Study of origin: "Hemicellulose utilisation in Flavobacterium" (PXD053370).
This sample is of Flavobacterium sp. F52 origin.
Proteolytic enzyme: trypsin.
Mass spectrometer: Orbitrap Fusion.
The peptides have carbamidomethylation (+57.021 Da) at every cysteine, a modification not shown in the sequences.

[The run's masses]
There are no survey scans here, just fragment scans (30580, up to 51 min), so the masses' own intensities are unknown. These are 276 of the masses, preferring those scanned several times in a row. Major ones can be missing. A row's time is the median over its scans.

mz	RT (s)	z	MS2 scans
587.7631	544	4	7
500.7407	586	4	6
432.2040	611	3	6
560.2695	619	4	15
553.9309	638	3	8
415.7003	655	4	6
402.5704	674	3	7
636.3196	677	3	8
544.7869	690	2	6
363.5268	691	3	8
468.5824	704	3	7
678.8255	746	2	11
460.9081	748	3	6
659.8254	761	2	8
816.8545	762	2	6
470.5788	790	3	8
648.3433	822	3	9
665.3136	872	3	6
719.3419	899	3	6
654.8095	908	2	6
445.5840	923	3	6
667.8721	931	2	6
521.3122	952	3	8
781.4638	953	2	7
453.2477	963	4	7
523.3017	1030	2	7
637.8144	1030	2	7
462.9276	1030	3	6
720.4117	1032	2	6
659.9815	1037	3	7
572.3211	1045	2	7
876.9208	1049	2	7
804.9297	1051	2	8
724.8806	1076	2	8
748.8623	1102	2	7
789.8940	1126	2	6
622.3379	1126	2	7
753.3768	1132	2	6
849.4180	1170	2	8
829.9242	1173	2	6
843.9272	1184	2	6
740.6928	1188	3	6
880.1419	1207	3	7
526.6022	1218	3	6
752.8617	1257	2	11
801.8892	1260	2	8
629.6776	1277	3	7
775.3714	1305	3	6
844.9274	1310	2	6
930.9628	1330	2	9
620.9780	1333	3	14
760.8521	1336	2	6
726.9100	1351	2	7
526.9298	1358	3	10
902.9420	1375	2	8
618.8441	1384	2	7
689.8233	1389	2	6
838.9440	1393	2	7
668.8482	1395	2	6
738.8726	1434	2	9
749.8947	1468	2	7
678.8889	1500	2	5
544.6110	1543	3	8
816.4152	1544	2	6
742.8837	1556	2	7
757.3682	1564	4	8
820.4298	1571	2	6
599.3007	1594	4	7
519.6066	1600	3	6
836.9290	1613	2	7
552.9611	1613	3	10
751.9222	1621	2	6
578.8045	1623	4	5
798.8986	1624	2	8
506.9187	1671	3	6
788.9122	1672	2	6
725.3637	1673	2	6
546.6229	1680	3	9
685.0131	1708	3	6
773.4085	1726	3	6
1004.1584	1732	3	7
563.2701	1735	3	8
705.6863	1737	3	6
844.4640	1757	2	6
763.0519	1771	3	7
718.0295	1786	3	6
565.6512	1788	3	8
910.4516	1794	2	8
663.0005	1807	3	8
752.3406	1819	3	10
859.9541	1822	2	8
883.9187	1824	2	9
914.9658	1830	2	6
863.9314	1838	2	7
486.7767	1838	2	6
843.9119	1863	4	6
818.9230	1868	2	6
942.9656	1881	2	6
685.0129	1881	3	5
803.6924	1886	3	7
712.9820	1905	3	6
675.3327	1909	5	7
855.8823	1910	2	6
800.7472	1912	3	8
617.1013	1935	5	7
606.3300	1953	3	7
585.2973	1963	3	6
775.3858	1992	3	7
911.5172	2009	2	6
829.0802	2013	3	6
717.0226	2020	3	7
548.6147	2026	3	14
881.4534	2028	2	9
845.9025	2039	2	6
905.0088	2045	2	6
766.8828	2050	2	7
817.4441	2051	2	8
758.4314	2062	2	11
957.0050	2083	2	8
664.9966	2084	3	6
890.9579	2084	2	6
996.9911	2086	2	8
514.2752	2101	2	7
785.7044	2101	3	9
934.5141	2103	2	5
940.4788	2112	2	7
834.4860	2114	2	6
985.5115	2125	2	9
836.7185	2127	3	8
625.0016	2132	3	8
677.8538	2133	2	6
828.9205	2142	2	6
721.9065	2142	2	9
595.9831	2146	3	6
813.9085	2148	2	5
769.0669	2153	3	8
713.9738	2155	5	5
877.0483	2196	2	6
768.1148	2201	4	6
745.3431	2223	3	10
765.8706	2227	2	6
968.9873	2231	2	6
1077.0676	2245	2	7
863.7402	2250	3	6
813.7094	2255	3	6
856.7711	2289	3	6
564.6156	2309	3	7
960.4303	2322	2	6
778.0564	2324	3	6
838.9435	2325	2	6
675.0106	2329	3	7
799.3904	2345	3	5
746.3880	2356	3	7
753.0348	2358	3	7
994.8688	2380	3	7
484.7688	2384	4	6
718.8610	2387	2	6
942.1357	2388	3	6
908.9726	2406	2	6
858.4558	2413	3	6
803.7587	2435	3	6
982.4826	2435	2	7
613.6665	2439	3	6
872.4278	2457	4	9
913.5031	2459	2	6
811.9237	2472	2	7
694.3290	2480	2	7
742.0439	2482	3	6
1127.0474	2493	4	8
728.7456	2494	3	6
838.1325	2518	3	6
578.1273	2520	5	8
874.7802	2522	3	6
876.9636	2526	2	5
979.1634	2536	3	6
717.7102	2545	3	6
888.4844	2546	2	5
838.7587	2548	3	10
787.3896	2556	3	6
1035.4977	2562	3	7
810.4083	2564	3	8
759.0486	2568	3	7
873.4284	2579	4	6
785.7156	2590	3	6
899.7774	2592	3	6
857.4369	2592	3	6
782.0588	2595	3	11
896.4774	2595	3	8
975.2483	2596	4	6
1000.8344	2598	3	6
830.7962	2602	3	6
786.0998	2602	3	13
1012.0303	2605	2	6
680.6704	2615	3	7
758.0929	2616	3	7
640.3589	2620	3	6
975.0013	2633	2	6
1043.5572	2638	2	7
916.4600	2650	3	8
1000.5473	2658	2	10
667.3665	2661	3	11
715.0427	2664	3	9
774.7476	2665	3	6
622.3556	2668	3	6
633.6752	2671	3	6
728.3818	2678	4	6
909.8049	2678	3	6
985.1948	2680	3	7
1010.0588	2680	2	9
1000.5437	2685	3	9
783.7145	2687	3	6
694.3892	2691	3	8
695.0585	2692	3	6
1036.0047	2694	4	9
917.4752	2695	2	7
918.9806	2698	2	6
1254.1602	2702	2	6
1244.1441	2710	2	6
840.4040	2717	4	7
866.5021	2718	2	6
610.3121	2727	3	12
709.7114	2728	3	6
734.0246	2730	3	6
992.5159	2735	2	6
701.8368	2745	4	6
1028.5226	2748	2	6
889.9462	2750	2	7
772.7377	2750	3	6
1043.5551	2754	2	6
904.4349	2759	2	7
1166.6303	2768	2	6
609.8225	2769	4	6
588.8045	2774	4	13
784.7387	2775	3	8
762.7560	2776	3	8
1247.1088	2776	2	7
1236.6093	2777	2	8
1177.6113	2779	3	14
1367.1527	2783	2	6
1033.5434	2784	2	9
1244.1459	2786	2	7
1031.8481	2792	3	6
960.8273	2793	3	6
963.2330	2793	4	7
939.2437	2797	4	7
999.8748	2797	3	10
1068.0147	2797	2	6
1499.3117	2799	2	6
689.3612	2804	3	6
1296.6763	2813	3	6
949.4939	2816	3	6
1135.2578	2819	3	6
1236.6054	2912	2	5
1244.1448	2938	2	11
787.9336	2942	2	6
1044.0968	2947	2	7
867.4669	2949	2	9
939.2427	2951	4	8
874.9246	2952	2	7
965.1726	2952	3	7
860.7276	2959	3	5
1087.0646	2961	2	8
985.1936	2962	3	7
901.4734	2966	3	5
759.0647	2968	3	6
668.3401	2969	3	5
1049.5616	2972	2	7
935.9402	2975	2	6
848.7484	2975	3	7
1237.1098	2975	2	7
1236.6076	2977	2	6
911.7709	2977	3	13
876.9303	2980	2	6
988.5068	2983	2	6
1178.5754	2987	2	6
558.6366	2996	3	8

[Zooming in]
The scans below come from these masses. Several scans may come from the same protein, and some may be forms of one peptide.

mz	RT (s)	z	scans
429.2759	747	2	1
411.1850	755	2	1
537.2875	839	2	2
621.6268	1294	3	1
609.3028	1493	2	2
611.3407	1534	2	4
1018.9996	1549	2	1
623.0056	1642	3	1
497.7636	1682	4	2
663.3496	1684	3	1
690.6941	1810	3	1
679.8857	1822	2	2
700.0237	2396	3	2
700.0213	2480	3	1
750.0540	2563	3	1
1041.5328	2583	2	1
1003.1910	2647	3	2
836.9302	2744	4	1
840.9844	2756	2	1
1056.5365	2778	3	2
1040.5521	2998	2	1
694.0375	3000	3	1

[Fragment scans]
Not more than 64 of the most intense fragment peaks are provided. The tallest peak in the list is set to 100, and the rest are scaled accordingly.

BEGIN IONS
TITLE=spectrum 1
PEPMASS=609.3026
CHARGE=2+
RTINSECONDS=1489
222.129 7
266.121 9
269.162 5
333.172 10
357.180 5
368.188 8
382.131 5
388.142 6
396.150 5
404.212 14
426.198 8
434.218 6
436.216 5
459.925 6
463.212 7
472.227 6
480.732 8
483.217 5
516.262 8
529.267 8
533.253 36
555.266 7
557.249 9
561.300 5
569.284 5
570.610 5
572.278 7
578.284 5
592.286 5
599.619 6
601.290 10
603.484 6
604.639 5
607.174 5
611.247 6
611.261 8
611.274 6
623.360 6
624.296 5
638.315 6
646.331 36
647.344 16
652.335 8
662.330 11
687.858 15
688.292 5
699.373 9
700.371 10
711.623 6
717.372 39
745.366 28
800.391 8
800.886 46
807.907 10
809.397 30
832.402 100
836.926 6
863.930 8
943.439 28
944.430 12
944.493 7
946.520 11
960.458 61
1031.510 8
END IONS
Annotation: y(3) = 333.17 | y(4) = 404.21 | y(5) = 533.25 | y(6) = 646.33 | y(7) = 717.37 | y(8) = 832.40 | y(9) = 960.46 | y(9)(2+) = 480.73 | y(9)-NH3 = 943.44 | y(11)-NH3(2+) = 572.28 | b(4)-H2O = 368.19 | b(5)-H2O = 483.22
Best hit: GSIQDAIEAGEK
Reliability: very high
Protein: ATP synthase subunit beta (atpD, A0A1G5CDD4, Flavobacterium anhuiense)

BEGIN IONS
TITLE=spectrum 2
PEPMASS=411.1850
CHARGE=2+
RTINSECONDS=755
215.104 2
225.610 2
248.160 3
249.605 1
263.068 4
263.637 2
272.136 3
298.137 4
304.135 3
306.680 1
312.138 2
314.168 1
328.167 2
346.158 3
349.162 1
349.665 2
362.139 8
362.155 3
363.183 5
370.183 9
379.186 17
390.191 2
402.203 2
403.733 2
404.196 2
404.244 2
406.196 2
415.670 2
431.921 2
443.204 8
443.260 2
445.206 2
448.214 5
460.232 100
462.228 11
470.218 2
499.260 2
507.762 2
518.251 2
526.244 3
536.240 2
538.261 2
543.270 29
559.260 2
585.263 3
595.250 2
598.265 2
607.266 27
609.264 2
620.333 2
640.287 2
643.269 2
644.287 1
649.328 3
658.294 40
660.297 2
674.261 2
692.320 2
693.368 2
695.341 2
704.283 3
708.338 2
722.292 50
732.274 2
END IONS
Annotation: y(3) = 363.18 | y(4) = 460.23 | y(5) = 607.27 | y(5)(2+) = 304.14 | y(6) = 722.29 | b(2) = 215.10 | b(3) = 362.14 | y(3)-NH3 = 346.16 | y(4)-NH3 = 443.20 | y(5)-CH4SO = 543.27 | y(5)-CH4SO(2+) = 272.14 | y(6)-CH4SO = 658.29 | y(6)-H2O = 704.28 | b(3)-CH4SO = 298.14 | precursor-CH4SO(2+) = 379.19 | internal-DM[Oxidation] = 263.07
Best hit: VDM[Oxidation]PGMR
Reliability: very high
Protein: ATP synthase subunit beta (atpD, A0A1G5CDD4, Flavobacterium anhuiense)

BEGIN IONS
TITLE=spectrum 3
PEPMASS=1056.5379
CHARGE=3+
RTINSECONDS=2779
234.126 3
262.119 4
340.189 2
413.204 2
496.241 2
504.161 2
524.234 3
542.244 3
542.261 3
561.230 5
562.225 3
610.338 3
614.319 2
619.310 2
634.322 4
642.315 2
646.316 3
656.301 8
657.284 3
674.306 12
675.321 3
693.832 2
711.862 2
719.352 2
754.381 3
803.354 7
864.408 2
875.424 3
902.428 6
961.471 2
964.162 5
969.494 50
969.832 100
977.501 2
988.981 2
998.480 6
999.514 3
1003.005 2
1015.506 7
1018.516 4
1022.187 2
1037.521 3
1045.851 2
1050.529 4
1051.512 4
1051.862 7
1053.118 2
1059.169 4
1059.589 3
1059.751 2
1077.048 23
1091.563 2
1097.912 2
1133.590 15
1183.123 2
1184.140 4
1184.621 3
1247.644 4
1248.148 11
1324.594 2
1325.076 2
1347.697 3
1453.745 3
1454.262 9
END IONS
Annotation: y(10) = 1091.56 | y(11)(2+) = 610.34 | y(19)(2+) = 1077.05 | y(20)(2+) = 1133.59 | y(21)(2+) = 1183.12 | y(22)(2+) = 1247.64 | y(24)(2+) = 1347.70 | y(26)(2+) = 1453.75 | y(26)(3+) = 969.49 | y(27)(3+) = 1018.52 | b(2) = 262.12 | b(5) = 561.23 | b(6) = 674.31 | b(7) = 803.35 | b(8) = 902.43 | b(9) = 1015.51 | b(6)-H2O = 656.30 | b(6)-NH3 = 657.28 | b(9)-NH3 = 998.48 | a(2) = 234.13 | a(6) = 646.32 | precursor-H2O(3+) = 1050.53 | internal-PDSI = 413.20 | internal-PDSIE = 542.24 | y(26)(3+) 13C = 969.83
Best hit: NFPDSIEVIPELANDFFKNPTSTLVTMK
Reliability: high
Protein: Kynurenine 3-monooxygenase (kmo_1, A0AAC9D1W7, Flavobacterium anhuiense)

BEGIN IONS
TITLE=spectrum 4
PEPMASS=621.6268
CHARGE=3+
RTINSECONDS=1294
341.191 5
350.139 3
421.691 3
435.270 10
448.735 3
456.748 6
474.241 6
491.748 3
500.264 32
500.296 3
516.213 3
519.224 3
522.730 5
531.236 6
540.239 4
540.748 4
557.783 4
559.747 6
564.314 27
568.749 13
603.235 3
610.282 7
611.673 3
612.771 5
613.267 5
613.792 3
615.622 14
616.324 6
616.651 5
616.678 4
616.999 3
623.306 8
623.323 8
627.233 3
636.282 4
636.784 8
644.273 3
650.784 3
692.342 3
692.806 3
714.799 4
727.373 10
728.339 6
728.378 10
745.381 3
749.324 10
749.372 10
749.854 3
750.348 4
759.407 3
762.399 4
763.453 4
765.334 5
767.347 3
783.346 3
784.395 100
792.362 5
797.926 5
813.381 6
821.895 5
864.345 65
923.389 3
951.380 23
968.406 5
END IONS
Annotation: y(3) = 435.27 | y(4) = 564.31 | y(5) = 727.37 | y(6) = 784.40 | y(7)(2+) = 456.75 | y(8)(2+) = 500.26 | y(9)(2+) = 557.78 | y(13)(2+) = 821.90 | b(6) = 749.32 | b(7) = 864.35 | b(8) = 951.38 | b(9)(2+) = 540.24 | b(10)(2+) = 568.75 | b(12)(2+) = 714.80 | y(8)-NH3(2+) = 491.75 | y(10)-NH3(2+) = 613.79 | y(13)-NH3(2+) = 813.38 | b(9)-H2O(2+) = 531.24 | b(10)-H2O(2+) = 559.75 | precursor-H2O(3+) = 615.62
Best hit: GYQRDEDSKGYEIFR
Reliability: very high
Protein: 3-methyl-2-oxobutanoate dehydrogenase (2-methylpropanoyl-transferring) (SAMN02927916_0123, A0ABY0M5D7, Flavobacterium anhuiense)

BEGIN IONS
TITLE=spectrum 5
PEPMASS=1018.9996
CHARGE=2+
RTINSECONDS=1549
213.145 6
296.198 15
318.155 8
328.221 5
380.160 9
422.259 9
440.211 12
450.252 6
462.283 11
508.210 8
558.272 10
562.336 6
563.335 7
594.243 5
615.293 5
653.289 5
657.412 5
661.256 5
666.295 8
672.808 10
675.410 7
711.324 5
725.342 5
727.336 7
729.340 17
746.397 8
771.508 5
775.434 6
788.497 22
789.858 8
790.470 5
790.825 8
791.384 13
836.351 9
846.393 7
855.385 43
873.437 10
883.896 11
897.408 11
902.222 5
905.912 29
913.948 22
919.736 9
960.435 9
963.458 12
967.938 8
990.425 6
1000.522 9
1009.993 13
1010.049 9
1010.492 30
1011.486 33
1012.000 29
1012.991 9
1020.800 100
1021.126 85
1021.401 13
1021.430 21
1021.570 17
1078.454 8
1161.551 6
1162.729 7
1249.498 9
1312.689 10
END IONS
Annotation: y(10) = 1249.50 | y(14)(2+) = 855.39 | y(15)(2+) = 905.91 | b(3) = 328.22 | b(5) = 562.34 | b(6) = 675.41 | b(7) = 788.50 | y(12)-H2O(2+) = 729.34 | y(14)-H2O(2+) = 846.39 | y(15)-NH3(2+) = 897.41 | b(6)-H2O = 657.41 | precursor-H2O(2+) = 1009.99 | precursor-NH3(2+) = 1010.49
Best hit: ILTPHILGDEHYNCAQR
Reliability: high
Protein: ATP synthase subunit beta (atpD, A0A1G5CDD4, Flavobacterium anhuiense)

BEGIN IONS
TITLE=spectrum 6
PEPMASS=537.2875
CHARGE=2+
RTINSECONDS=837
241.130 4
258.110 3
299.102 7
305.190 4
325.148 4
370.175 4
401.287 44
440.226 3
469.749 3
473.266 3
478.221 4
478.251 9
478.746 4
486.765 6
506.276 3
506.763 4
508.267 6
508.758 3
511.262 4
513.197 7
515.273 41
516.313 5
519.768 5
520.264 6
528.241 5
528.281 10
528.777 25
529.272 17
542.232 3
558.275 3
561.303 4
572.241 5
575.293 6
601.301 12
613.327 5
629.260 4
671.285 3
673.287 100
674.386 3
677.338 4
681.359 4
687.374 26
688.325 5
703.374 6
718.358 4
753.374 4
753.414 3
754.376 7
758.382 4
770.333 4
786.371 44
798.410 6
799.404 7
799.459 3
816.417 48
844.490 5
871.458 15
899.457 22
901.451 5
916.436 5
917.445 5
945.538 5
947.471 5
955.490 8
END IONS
Annotation: y(3) = 401.29 | y(4) = 516.31 | y(6) = 687.37 | y(7) = 816.42 | y(8)(2+) = 486.77 | b(6) = 673.29 | b(7) = 786.37 | b(8) = 899.46 | y(5)-NH3 = 613.33 | y(7)-H2O = 798.41 | y(8)-NH3 = 955.49 | y(8)-NH3(2+) = 478.25 | b(2)-NH3 = 241.13 | b(3)-NH3 = 370.18 | a(7) = 758.38 | a(8) = 871.46 | precursor-H2O(2+) = 528.28 | precursor-NH3(2+) = 528.78
Best hit: TREGNDLLR
Reliability: very high
Protein: ATP synthase subunit beta (atpD, A0A1G5CDD4, Flavobacterium anhuiense)

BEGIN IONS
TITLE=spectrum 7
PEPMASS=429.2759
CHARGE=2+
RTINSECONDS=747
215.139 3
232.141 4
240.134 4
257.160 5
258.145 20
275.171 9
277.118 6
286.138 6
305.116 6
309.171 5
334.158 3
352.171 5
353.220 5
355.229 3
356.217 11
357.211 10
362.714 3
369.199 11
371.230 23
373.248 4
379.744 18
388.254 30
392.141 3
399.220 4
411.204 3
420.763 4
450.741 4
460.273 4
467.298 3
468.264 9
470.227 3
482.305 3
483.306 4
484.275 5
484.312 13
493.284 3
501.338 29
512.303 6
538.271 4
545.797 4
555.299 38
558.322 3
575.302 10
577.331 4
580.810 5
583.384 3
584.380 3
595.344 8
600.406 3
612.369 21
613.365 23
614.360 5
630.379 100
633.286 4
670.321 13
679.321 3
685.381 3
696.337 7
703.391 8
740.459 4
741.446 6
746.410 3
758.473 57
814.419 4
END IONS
Annotation: y(2) = 275.17 | y(3) = 388.25 | y(4) = 501.34 | y(5) = 630.38 | y(6) = 758.47 | y(6)(2+) = 379.74 | b(3) = 357.21 | b(5) = 583.38 | b(6)(2+) = 356.22 | y(2)-H2O = 257.16 | y(2)-NH3 = 258.15 | y(3)-NH3 = 371.23 | y(4)-NH3 = 484.31 | y(5)-H2O = 612.37 | y(6)-H2O = 740.46 | y(6)-NH3 = 741.45 | precursor-NH3(2+) = 420.76 | internal-EILQ = 484.28
Best hit: VKEILQK
Reliability: very high
Protein: ATP synthase subunit beta (atpD, A0A1G5CDD4, Flavobacterium anhuiense)

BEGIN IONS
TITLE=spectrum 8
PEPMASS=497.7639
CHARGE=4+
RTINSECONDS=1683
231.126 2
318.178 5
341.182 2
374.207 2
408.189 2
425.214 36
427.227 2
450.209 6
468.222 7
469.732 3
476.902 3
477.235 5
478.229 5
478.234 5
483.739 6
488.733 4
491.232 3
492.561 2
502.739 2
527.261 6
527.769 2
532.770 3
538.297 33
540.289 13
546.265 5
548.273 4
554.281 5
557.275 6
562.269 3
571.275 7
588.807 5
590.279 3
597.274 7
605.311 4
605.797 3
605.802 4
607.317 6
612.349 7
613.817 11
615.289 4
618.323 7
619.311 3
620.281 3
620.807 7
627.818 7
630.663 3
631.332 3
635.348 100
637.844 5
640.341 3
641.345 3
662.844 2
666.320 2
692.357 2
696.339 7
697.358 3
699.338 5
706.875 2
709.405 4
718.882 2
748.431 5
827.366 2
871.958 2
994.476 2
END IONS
Annotation: y(3) = 425.21 | y(4) = 538.30 | y(5) = 635.35 | y(5)(2+) = 318.18 | y(6) = 748.43 | y(10)(2+) = 637.84 | b(9)(2+) = 527.77 | b(10)(2+) = 620.81 | b(15)(3+) = 605.31 | y(3)-NH3 = 408.19 | y(5)-NH3 = 618.32 | b(6)-H2O = 696.34 | internal-PDK = 341.18 | internal-PLY = 374.21 | internal-FSDK = 478.23 | internal-PDKW = 527.26 | internal-PDKWI = 640.34
Best hit: VFSDKHPDKWIPLYSR
Reliability: high
Protein: Kynurenine 3-monooxygenase (kmo_1, A0AAC9D1W7, Flavobacterium anhuiense)

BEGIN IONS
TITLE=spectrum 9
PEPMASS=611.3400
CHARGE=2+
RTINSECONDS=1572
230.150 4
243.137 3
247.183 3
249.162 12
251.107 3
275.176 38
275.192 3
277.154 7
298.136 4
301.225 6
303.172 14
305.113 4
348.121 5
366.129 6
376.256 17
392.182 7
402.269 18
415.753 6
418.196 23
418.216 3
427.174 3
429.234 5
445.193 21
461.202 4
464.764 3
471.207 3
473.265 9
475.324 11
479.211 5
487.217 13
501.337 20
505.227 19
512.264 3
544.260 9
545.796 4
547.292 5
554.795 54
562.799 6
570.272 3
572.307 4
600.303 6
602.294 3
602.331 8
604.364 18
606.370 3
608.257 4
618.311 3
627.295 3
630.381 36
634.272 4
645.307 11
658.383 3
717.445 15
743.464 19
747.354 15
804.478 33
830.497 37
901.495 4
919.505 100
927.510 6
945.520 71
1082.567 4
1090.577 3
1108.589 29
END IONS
Annotation: -
Best hit: no reliable match

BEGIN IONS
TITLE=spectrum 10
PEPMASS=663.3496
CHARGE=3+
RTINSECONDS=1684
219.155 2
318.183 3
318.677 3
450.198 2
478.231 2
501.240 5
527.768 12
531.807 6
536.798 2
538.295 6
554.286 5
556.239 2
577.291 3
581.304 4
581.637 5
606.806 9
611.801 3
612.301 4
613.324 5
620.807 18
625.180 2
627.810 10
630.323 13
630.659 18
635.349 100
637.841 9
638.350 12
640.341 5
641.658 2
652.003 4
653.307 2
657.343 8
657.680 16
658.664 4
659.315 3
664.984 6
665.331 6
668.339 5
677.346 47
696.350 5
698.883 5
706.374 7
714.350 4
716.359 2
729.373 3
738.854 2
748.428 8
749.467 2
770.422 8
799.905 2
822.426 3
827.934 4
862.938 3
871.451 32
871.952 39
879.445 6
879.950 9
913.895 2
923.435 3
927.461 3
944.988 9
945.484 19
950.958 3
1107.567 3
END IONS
Same neutral mass as scan 8, in a different charge state and at about the same time. Shared peaks include scan 8's b(9)(2+), b(10)(2+), y(4), y(5), y(5)(2+), y(6) and y(10)(2+).
Annotation: y(4) = 538.30 | y(5) = 635.35 | y(5)(2+) = 318.18 | y(6) = 748.43 | y(8)(2+) = 531.81 | y(10)(2+) = 637.84 | y(11)(2+) = 706.37 | y(12)(2+) = 770.42 | y(13)(2+) = 827.93 | y(14)(2+) = 871.45 | y(14)(3+) = 581.30 | y(15)(2+) = 944.99 | y(15)(3+) = 630.32 | b(5) = 577.29 | b(6) = 714.35 | b(9)(2+) = 527.77 | b(10)(2+) = 620.81 | b(11)(2+) = 677.35 | y(14)-NH3(2+) = 862.94 | b(6)-H2O = 696.35 | b(10)-H2O(2+) = 611.80 | b(10)-NH3(2+) = 612.30 | b(11)-H2O(2+) = 668.34 | precursor-H2O(3+) = 657.34 | precursor-NH3(3+) = 657.68 | internal-PDKWI = 640.34 | y(14)(3+) 13C = 581.64 | y(15)(3+) 13C = 630.66 | y(14)(2+) 13C = 871.95 | y(15)(2+) 13C = 945.48
Best hit: VFSDKHPDKWIPLYSR
Reliability: very high
Protein: Kynurenine 3-monooxygenase (kmo_1, A0AAC9D1W7, Flavobacterium anhuiense)

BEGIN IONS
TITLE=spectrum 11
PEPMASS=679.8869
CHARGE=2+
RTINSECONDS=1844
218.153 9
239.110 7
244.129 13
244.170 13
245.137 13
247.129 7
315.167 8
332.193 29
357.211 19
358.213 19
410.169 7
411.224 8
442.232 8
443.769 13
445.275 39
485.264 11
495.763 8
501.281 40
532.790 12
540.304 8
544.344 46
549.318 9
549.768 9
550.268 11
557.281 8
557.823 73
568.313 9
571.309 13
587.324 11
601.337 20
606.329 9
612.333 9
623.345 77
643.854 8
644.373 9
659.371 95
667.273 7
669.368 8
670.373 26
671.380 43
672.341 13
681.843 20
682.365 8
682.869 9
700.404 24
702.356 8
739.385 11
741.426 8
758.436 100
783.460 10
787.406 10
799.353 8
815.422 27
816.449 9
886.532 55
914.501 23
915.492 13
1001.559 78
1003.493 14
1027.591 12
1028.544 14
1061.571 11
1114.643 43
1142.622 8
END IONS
Annotation: y(2) = 218.15 | y(3) = 332.19 | y(4) = 445.28 | y(5) = 544.34 | y(6) = 659.37 | y(7) = 758.44 | y(8) = 886.53 | y(8)(2+) = 443.77 | y(9) = 1001.56 | y(9)(2+) = 501.28 | y(10) = 1114.64 | y(10)(2+) = 557.82 | y(11)(2+) = 623.35 | b(2) = 245.14 | b(3) = 358.21 | b(5) = 601.34 | b(6) = 700.40 | b(7) = 815.42 | b(8) = 914.50 | b(9) = 1027.59 | b(10)(2+) = 571.31 | y(3)-NH3 = 315.17 | y(7)-NH3 = 741.43 | y(10)-NH3(2+) = 549.32 | precursor-NH3(2+) = 671.38 | internal-DK = 244.13 | internal-IDK = 357.21
Best hit: LMIDKVDVLNAK
Reliability: very high

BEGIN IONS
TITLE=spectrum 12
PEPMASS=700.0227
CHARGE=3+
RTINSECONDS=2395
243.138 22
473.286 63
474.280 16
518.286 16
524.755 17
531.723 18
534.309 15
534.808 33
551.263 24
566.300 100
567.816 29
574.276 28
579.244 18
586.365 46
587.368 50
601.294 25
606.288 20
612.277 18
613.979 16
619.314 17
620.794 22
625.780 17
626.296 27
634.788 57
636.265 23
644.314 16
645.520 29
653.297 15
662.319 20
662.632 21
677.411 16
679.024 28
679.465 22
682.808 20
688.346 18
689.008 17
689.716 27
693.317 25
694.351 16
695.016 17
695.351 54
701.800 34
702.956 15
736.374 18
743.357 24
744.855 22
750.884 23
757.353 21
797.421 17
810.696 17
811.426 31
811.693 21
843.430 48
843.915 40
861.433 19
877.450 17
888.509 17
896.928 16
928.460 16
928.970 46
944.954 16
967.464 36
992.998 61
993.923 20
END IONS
Annotation: y(4) = 473.29 | y(5) = 586.37 | y(10)(2+) = 566.30 | y(15)(2+) = 843.43 | y(17)(2+) = 928.46 | y(17)(3+) = 619.31 | y(18)(2+) = 993.00 | b(2) = 243.14 | b(6) = 736.37 | b(9) = 967.46 | b(11)(2+) = 606.29 | b(12)(2+) = 634.79 | y(10)-CH4SO(2+) = 534.31 | b(12)-H2O(2+) = 625.78 | b(17)-H2O(2+) = 896.93 | precursor-NH3(3+) = 694.35
Best hit: LEGIWHSGSPM[Oxidation]GMIINAIR
Reliability: high
Competing matches: LEGIWHSGSPMGM[Oxidation]IINAIR [very low]
Same sequence; the site is what is uncertain.
Protein: 3-methyl-2-oxobutanoate dehydrogenase (2-methylpropanoyl-transferring) (SAMN02927916_0123, A0ABY0M5D7, Flavobacterium anhuiense)

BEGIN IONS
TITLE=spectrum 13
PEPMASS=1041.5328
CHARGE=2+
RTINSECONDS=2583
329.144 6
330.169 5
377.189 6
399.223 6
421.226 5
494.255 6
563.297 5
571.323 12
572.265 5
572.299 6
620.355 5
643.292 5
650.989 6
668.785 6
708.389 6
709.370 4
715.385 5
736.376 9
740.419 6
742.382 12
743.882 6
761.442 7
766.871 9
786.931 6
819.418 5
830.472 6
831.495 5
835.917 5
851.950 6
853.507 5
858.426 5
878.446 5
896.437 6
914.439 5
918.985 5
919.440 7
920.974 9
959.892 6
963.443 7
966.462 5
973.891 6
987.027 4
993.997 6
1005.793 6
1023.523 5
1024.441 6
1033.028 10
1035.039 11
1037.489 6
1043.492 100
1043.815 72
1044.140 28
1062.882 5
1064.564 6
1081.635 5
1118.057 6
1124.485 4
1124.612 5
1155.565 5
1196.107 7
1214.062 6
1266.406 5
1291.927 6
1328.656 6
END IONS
Annotation: y(14)(2+) = 742.38 | b(6) = 736.38 | y(13)-H2O = 1328.66 | precursor-NH3(2+) = 1033.03
Best hit: LEGIWHSGSPMGMIINAIR
Reliability: low
Protein: 3-methyl-2-oxobutanoate dehydrogenase (2-methylpropanoyl-transferring) (SAMN02927916_0123, A0ABY0M5D7, Flavobacterium anhuiense), if the peptide is right

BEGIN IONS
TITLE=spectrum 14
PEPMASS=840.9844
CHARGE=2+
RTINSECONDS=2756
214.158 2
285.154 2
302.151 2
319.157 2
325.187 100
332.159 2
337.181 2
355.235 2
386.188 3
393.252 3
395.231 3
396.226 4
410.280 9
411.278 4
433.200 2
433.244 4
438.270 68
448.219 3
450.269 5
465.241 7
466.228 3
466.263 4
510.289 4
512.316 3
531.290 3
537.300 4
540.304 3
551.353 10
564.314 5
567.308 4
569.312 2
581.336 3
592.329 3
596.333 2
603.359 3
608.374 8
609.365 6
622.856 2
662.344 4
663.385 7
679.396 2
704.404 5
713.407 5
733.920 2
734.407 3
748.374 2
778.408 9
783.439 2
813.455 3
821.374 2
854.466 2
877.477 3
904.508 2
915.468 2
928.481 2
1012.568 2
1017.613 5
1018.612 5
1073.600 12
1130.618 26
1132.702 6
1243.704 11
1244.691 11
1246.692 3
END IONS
Annotation: y(4) = 465.24 | y(5) = 564.31 | y(6) = 663.39 | y(7) = 778.41 | y(8) = 877.48 | y(10) = 1073.60 | y(10)(2+) = 537.30 | y(11) = 1130.62 | y(12) = 1243.70 | b(3) = 325.19 | b(4) = 438.27 | b(5) = 551.35 | b(6) = 608.37 | y(4)-NH3 = 448.22 | y(14)-H2O(2+) = 733.92 | y(14)-NH3(2+) = 734.41 | internal-QII = 355.24 | internal-PVVDV = 510.29
Best hit: [Delta:H(2)C(2)]-VAQIIGPVVDVVFNGK
Reliability: high
Protein: ATP synthase subunit beta (atpD, A0A1G5CDD4, Flavobacterium anhuiense)

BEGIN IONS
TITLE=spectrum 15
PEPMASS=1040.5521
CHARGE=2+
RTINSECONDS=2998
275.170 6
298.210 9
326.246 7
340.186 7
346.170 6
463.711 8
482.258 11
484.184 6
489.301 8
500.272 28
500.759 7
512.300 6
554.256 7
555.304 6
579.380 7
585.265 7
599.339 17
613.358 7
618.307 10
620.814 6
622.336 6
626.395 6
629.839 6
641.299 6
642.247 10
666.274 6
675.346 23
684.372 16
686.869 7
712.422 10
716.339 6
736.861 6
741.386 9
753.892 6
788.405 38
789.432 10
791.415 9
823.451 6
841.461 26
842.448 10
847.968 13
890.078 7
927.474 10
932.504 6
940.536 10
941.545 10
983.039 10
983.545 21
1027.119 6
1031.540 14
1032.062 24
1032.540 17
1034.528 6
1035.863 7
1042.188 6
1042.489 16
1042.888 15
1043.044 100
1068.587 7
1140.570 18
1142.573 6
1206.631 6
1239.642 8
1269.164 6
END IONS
Annotation: y(6) = 675.35 | y(10) = 1140.57 | y(11) = 1239.64 | y(13)(2+) = 741.39 | y(18)(2+) = 983.04 | b(5) = 500.27 | b(6) = 599.34 | b(7) = 712.42 | b(8) = 841.46 | b(9) = 940.54 | b(10) = 1068.59 | b(5)-H2O = 482.26 | b(8)-H2O = 823.45 | precursor-H2O(2+) = 1031.54 | b(9) 13C = 941.55 | y(18)(2+) 13C = 983.55
Best hit: DGTILVLEVQSHIGENTVR
Reliability: low
Competing matches: DGTLLVLEVQSHIGENTVR [low]
Leucine and isoleucine cannot be told apart here.
Protein: ATP synthase subunit beta (atpD, A0A1G5CDD4, Flavobacterium anhuiense)

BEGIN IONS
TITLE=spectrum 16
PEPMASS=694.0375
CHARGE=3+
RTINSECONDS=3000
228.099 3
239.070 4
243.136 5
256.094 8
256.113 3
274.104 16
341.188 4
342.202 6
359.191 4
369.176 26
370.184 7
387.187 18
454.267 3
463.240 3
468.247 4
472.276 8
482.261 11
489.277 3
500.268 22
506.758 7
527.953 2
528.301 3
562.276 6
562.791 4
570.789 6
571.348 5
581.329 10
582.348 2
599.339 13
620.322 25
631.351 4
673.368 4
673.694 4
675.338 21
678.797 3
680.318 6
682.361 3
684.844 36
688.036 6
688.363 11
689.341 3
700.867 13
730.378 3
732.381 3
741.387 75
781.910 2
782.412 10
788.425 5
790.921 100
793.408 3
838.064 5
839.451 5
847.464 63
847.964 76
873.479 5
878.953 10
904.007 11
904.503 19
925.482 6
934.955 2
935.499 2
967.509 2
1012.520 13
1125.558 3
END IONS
Annotation: y(4) = 489.28 | y(6) = 675.34 | y(7) = 788.43 | y(8) = 925.48 | y(8)(2+) = 463.24 | y(9) = 1012.52 | y(9)(2+) = 506.76 | y(10)(2+) = 570.79 | y(11)(2+) = 620.32 | y(12)(2+) = 684.84 | y(13)(2+) = 741.39 | y(14)(2+) = 790.92 | y(15)(2+) = 847.46 | y(16)(2+) = 904.01 | b(3) = 274.10 | b(4) = 387.19 | b(5) = 500.27 | b(6) = 599.34 | y(10)-NH3(2+) = 562.28 | y(13)-H2O(2+) = 732.38 | y(14)-H2O(2+) = 781.91 | y(14)-NH3(2+) = 782.41 | b(3)-H2O = 256.09 | b(4)-H2O = 369.18 | b(5)-H2O = 482.26 | b(6)-H2O = 581.33 | a(4) = 359.19 | a(5) = 472.28 | precursor-H2O(3+) = 688.04 | precursor-NH3(3+) = 688.36 | internal-VLE = 342.20 | y(15)(2+) 13C = 847.96 | y(16)(2+) 13C = 904.50
Best hit: DGTILVLEVQSHIGENTVR
Reliability: low
Competing matches: DGTLLVLEVQSHIGENTVR [low]
Leucine and isoleucine cannot be told apart here.
Protein: ATP synthase subunit beta (atpD, A0A1G5CDD4, Flavobacterium anhuiense)

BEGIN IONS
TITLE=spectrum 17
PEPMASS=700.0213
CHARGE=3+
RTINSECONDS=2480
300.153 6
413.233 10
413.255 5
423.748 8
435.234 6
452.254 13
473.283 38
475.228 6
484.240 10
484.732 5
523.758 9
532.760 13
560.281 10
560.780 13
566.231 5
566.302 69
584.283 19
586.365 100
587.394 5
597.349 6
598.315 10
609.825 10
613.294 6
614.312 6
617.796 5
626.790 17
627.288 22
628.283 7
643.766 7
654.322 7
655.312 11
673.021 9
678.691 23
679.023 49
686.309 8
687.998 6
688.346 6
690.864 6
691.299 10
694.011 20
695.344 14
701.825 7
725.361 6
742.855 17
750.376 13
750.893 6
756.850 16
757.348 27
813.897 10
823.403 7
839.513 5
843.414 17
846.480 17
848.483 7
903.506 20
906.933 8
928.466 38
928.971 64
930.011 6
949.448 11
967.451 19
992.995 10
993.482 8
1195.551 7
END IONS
Same precursor as scan 12. A modification may sit on another residue here, which would move the fragments between the two sites. Recurring here: scan 12's b(9), y(4), y(5), y(10)(2+), y(15)(2+), y(17)(2+) and y(18)(2+).
Annotation: y(4) = 473.28 | y(5) = 586.37 | y(7) = 846.48 | y(7)(2+) = 423.75 | y(8) = 903.51 | y(8)(2+) = 452.25 | y(10)(2+) = 566.30 | y(11)(2+) = 609.83 | y(14)(2+) = 750.38 | y(15)(2+) = 843.41 | y(17)(2+) = 928.47 | y(18)(2+) = 993.00 | b(3) = 300.15 | b(4) = 413.23 | b(7) = 823.40 | b(9) = 967.45 | b(9)(2+) = 484.24 | b(10)(2+) = 532.76 | b(11) = 1195.55 | b(12)(2+) = 626.79 | b(14)(2+) = 756.85 | y(8)-CH4SO = 839.51 | b(9)-H2O = 949.45 | b(9)-H2O(2+) = 475.23 | b(10)-H2O(2+) = 523.76 | b(12)-H2O(2+) = 617.80 | b(13)-H2O(2+) = 691.30 | precursor-CH4SO(3+) = 678.69 | precursor-H2O(3+) = 694.01 | b(12)(2+) 13C = 627.29 | precursor-CH4SO(3+) 13C = 679.02 | b(14)(2+) 13C = 757.35 | y(17)(2+) 13C = 928.97
Best hit: LEGIWHSGSPMGM[Oxidation]IINAIR
Reliability: very high
Protein: 3-methyl-2-oxobutanoate dehydrogenase (2-methylpropanoyl-transferring) (SAMN02927916_0123, A0ABY0M5D7, Flavobacterium anhuiense)

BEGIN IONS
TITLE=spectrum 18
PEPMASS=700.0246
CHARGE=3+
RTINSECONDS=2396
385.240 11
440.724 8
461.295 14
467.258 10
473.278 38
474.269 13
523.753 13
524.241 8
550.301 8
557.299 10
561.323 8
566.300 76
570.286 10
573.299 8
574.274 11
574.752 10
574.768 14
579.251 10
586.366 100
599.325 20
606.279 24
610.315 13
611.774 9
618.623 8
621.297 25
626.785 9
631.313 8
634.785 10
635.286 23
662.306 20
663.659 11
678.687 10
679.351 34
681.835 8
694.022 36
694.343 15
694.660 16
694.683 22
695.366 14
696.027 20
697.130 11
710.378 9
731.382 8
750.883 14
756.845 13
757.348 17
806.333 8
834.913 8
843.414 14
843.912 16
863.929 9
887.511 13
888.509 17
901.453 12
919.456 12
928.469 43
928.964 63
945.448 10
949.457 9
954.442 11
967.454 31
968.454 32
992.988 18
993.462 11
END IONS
Same precursor as scan 12 and at about the same time. Shared peaks include that scan's b(11)(2+), b(12)(2+), y(4), y(5), y(10)(2+), y(15)(2+), y(17)(2+) and y(18)(2+).
Annotation: y(4) = 473.28 | y(5) = 586.37 | y(8) = 887.51 | y(10)(2+) = 566.30 | y(13)(2+) = 681.84 | y(15)(2+) = 843.41 | y(17)(2+) = 928.47 | y(18)(2+) = 992.99 | b(5) = 599.33 | b(8)(2+) = 440.72 | b(9) = 967.45 | b(11)(2+) = 606.28 | b(12)(2+) = 634.79 | b(14)(2+) = 756.85 | y(15)-NH3(2+) = 834.91 | y(17)-H2O(2+) = 919.46 | b(9)-H2O = 949.46 | b(10)-H2O(2+) = 523.75 | precursor-CH4SO(3+) = 678.69 | precursor-H2O(3+) = 694.02 | precursor-NH3(3+) = 694.34 | precursor-NH3(3+) 13C = 694.68 | b(14)(2+) 13C = 757.35 | y(15)(2+) 13C = 843.91 | y(17)(2+) 13C = 928.96 | b(9) 13C = 968.45
Best hit: LEGIWHSGSPM[Oxidation]GMIINAIR
Reliability: very high
Protein: 3-methyl-2-oxobutanoate dehydrogenase (2-methylpropanoyl-transferring) (SAMN02927916_0123, A0ABY0M5D7, Flavobacterium anhuiense)

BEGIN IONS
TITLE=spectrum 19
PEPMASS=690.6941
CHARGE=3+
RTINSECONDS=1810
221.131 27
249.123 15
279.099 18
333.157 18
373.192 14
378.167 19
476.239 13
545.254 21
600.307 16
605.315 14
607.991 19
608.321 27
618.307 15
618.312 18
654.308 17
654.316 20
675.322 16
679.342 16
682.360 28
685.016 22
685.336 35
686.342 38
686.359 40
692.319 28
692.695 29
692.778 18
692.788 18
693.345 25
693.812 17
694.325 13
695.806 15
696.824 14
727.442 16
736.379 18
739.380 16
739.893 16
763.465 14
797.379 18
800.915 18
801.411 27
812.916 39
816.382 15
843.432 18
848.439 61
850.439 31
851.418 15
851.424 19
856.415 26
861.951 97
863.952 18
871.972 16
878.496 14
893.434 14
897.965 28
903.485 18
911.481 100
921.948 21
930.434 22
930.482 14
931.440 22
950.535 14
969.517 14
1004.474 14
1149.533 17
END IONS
Annotation: y(6) = 763.47 | y(7) = 878.50 | y(15)(2+) = 861.95 | y(16)(2+) = 911.48 | y(16)(3+) = 607.99 | b(2) = 249.12 | b(12)(2+) = 654.31 | b(7)-H2O(2+) = 373.19 | a(2) = 221.13 | precursor-NH3(3+) = 685.02 | y(16)(3+) 13C = 608.32
Best hit: TFVGTEKETQADLDLFKK
Reliability: low

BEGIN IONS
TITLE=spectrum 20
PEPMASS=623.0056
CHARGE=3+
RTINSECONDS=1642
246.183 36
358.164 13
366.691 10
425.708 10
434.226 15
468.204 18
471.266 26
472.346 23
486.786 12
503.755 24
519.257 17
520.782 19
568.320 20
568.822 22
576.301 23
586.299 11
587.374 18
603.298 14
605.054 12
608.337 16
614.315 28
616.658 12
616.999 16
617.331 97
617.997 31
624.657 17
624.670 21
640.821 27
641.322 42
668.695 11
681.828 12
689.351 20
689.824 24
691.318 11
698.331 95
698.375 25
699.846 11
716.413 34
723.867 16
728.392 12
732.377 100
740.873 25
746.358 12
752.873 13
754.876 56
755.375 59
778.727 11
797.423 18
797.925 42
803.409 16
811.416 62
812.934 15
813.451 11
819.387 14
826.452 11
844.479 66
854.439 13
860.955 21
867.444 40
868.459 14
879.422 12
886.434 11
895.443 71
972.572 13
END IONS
Annotation: y(2) = 246.18 | y(4) = 472.35 | y(5) = 587.37 | y(6) = 716.41 | y(7) = 844.48 | y(8) = 972.57 | y(8)(2+) = 486.79 | y(9)(2+) = 568.32 | b(4) = 471.27 | b(6) = 732.38 | b(6)(2+) = 366.69 | b(7) = 895.44 | b(9)(2+) = 576.30 | b(10)(2+) = 640.82 | b(11)(2+) = 698.33 | b(12)(2+) = 754.88 | b(13)(2+) = 811.42 | b(14)(2+) = 860.96 | y(7)-H2O = 826.45 | b(8)-NH3(2+) = 503.76 | b(11)-NH3(2+) = 689.82 | b(12)-NH3(2+) = 746.36 | a(7) = 867.44 | precursor-H2O(3+) = 617.00 | precursor-NH3(3+) = 617.33 | y(9)(2+) 13C = 568.82 | b(12)(2+) 13C = 755.38
Best hit: SRLNFNYKQEDLIVK
Reliability: very high

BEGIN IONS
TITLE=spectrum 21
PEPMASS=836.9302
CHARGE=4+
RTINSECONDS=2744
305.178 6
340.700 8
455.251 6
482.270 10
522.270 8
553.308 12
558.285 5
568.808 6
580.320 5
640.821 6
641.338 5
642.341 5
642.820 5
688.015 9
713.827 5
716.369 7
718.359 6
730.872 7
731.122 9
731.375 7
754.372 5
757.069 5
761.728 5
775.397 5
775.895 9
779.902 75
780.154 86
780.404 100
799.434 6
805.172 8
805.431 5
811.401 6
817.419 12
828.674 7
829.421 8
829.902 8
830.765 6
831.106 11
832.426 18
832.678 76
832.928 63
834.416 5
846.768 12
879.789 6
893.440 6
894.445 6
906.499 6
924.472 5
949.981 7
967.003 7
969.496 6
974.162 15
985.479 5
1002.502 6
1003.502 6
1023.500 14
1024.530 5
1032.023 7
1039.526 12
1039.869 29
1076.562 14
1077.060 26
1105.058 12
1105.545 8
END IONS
Annotation: y(5)(2+) = 340.70 | y(8)(2+) = 522.27 | y(14)(2+) = 893.44 | y(15)(2+) = 949.98 | y(16)(3+) = 688.02 | y(17)(2+) = 1105.06 | y(24)(3+) = 974.16 | y(26)(3+) = 1039.53 | y(26)(4+) = 779.90 | b(11)(2+) = 568.81 | b(12)(2+) = 642.34 | b(14)(2+) = 780.40 | y(7)-H2O = 924.47 | precursor-H2O(4+) = 832.43 | precursor-NH3(4+) = 832.68 | internal-PVHFV = 580.32 | y(26)(4+) 13C = 780.15 | precursor-NH3(4+) 13C = 832.93 | y(26)(3+) 13C = 1039.87
Best hit: EVPVHFVGSIAFYLKDELQETFDKYELK
Reliability: high
Probable second peptide in the scan: QNIPDELLNEILINATYAPTHK (3+), giving y(4) = 482.27 | y(5) = 553.31 | y(6) = 716.37 | y(7) = 817.42

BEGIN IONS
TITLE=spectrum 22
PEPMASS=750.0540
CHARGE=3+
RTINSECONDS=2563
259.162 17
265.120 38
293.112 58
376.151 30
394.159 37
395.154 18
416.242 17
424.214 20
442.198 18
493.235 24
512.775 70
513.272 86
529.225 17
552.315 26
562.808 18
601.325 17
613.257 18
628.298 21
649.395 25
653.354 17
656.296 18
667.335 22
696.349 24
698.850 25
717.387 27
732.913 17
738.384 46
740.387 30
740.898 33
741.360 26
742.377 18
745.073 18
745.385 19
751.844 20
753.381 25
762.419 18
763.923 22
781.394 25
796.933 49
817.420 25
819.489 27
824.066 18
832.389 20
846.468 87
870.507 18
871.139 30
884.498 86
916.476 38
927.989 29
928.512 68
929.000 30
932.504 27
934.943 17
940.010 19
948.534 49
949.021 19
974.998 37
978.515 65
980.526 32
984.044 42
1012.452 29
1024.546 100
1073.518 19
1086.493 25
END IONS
Annotation: y(3) = 424.21 | y(4) = 552.32 | y(5) = 667.34 | y(8) = 1024.55 | y(8)(2+) = 512.78 | y(12)(2+) = 740.39 | y(13)(2+) = 796.93 | y(14)(2+) = 846.47 | y(15)(2+) = 927.99 | y(16)(2+) = 978.52 | b(2) = 293.11 | b(3) = 394.16 | b(5) = 656.30 | b(8) = 1012.45 | y(6)-H2O = 762.42 | b(3)-H2O = 376.15 | a(2) = 265.12 | a(5) = 628.30
Best hit: YETYVINELVPFIDKNYK
Reliability: very high

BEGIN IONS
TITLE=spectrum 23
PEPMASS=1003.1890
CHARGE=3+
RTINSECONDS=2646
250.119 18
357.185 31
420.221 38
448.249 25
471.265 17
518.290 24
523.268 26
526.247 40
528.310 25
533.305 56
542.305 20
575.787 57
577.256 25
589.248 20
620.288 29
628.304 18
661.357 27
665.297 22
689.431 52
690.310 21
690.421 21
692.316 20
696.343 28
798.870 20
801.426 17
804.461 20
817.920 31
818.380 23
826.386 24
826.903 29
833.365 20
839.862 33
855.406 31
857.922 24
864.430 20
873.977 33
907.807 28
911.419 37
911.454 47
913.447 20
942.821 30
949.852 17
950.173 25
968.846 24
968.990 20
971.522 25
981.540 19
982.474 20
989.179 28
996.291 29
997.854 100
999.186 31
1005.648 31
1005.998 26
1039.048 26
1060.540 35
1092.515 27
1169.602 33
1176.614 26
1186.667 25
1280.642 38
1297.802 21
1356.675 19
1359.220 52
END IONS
Annotation: y(4) = 448.25 | y(6) = 689.43 | y(7) = 804.46 | y(12)(2+) = 696.34 | y(14)(2+) = 826.39 | y(16)(2+) = 911.45 | b(3) = 420.22 | b(4) = 533.31 | b(5) = 661.36 | b(10) = 1186.67 | b(22)(2+) = 1280.64 | y(9)-NH3(2+) = 523.27
Best hit: YKQLQDIIAILGMEELSEEDKLSVSR
Reliability: high
Protein: a variant or close relative of ATP synthase subunit beta (atpD, A0A1G5CDD4, Flavobacterium anhuiense)

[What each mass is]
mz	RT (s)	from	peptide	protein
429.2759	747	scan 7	VKEILQK	atpD
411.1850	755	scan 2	VDM[Oxidation]PGMR	atpD
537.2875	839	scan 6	TREGNDLLR	atpD
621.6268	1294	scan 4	GYQRDEDSKGYEIFR	3-methyl-2-oxobutanoate dehydrogenase (2-methylpropanoyl-transferring) (A0ABY0M5D7)
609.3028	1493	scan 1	GSIQDAIEAGEK	atpD
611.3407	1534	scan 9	no label	-
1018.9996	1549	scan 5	ILTPHILGDEHYNCAQR	atpD
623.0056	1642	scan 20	SRLNFNYKQEDLIVK	-
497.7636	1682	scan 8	VFSDKHPDKWIPLYSR	Kynurenine 3-monooxygenase (A0AAC9D1W7)
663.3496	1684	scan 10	VFSDKHPDKWIPLYSR	Kynurenine 3-monooxygenase (A0AAC9D1W7)
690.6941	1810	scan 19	TFVGTEKETQADLDLFKK (uncertain)	-
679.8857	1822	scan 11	LMIDKVDVLNAK	-
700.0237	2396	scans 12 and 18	LEGIWHSGSPM[Oxidation]GMIINAIR	3-methyl-2-oxobutanoate dehydrogenase (2-methylpropanoyl-transferring) (A0ABY0M5D7)
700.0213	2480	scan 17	LEGIWHSGSPMGM[Oxidation]IINAIR	3-methyl-2-oxobutanoate dehydrogenase (2-methylpropanoyl-transferring) (A0ABY0M5D7)
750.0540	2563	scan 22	YETYVINELVPFIDKNYK	-
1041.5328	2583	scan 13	LEGIWHSGSPMGMIINAIR (uncertain)	3-methyl-2-oxobutanoate dehydrogenase (2-methylpropanoyl-transferring) (A0ABY0M5D7), if the peptide is right
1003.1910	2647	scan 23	YKQLQDIIAILGMEELSEEDKLSVSR	a variant or close relative of atpD
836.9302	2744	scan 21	EVPVHFVGSIAFYLKDELQETFDKYELK	-
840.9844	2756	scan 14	[Delta:H(2)C(2)]-VAQIIGPVVDVVFNGK	atpD
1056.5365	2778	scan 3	NFPDSIEVIPELANDFFKNPTSTLVTMK	Kynurenine 3-monooxygenase (A0AAC9D1W7)
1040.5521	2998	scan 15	DGTILVLEVQSHIGENTVR (I or L uncertain)	atpD
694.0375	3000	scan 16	DGTILVLEVQSHIGENTVR (I or L uncertain)	atpD

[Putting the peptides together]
- Scans 1, 2, 5, 6, 7, 14, 15, 16 and 23: 8 peptides of ATP synthase subunit beta (atpD, A0A1G5CDD4, Flavobacterium anhuiense) or of its close relatives.
- Scans 3, 8 and 10: 2 peptides of Kynurenine 3-monooxygenase (kmo_1, A0AAC9D1W7, Flavobacterium anhuiense). These scans cover residues 258-285 and 381-396 of its 447 residues.
- Scans 4, 12, 17 and 18: 2 peptides of 3-methyl-2-oxobutanoate dehydrogenase (2-methylpropanoyl-transferring) (SAMN02927916_0123, A0ABY0M5D7, Flavobacterium anhuiense). These scans cover residues 239-253 and 587-605 of its 804 residues. Scan 13 may belong here too.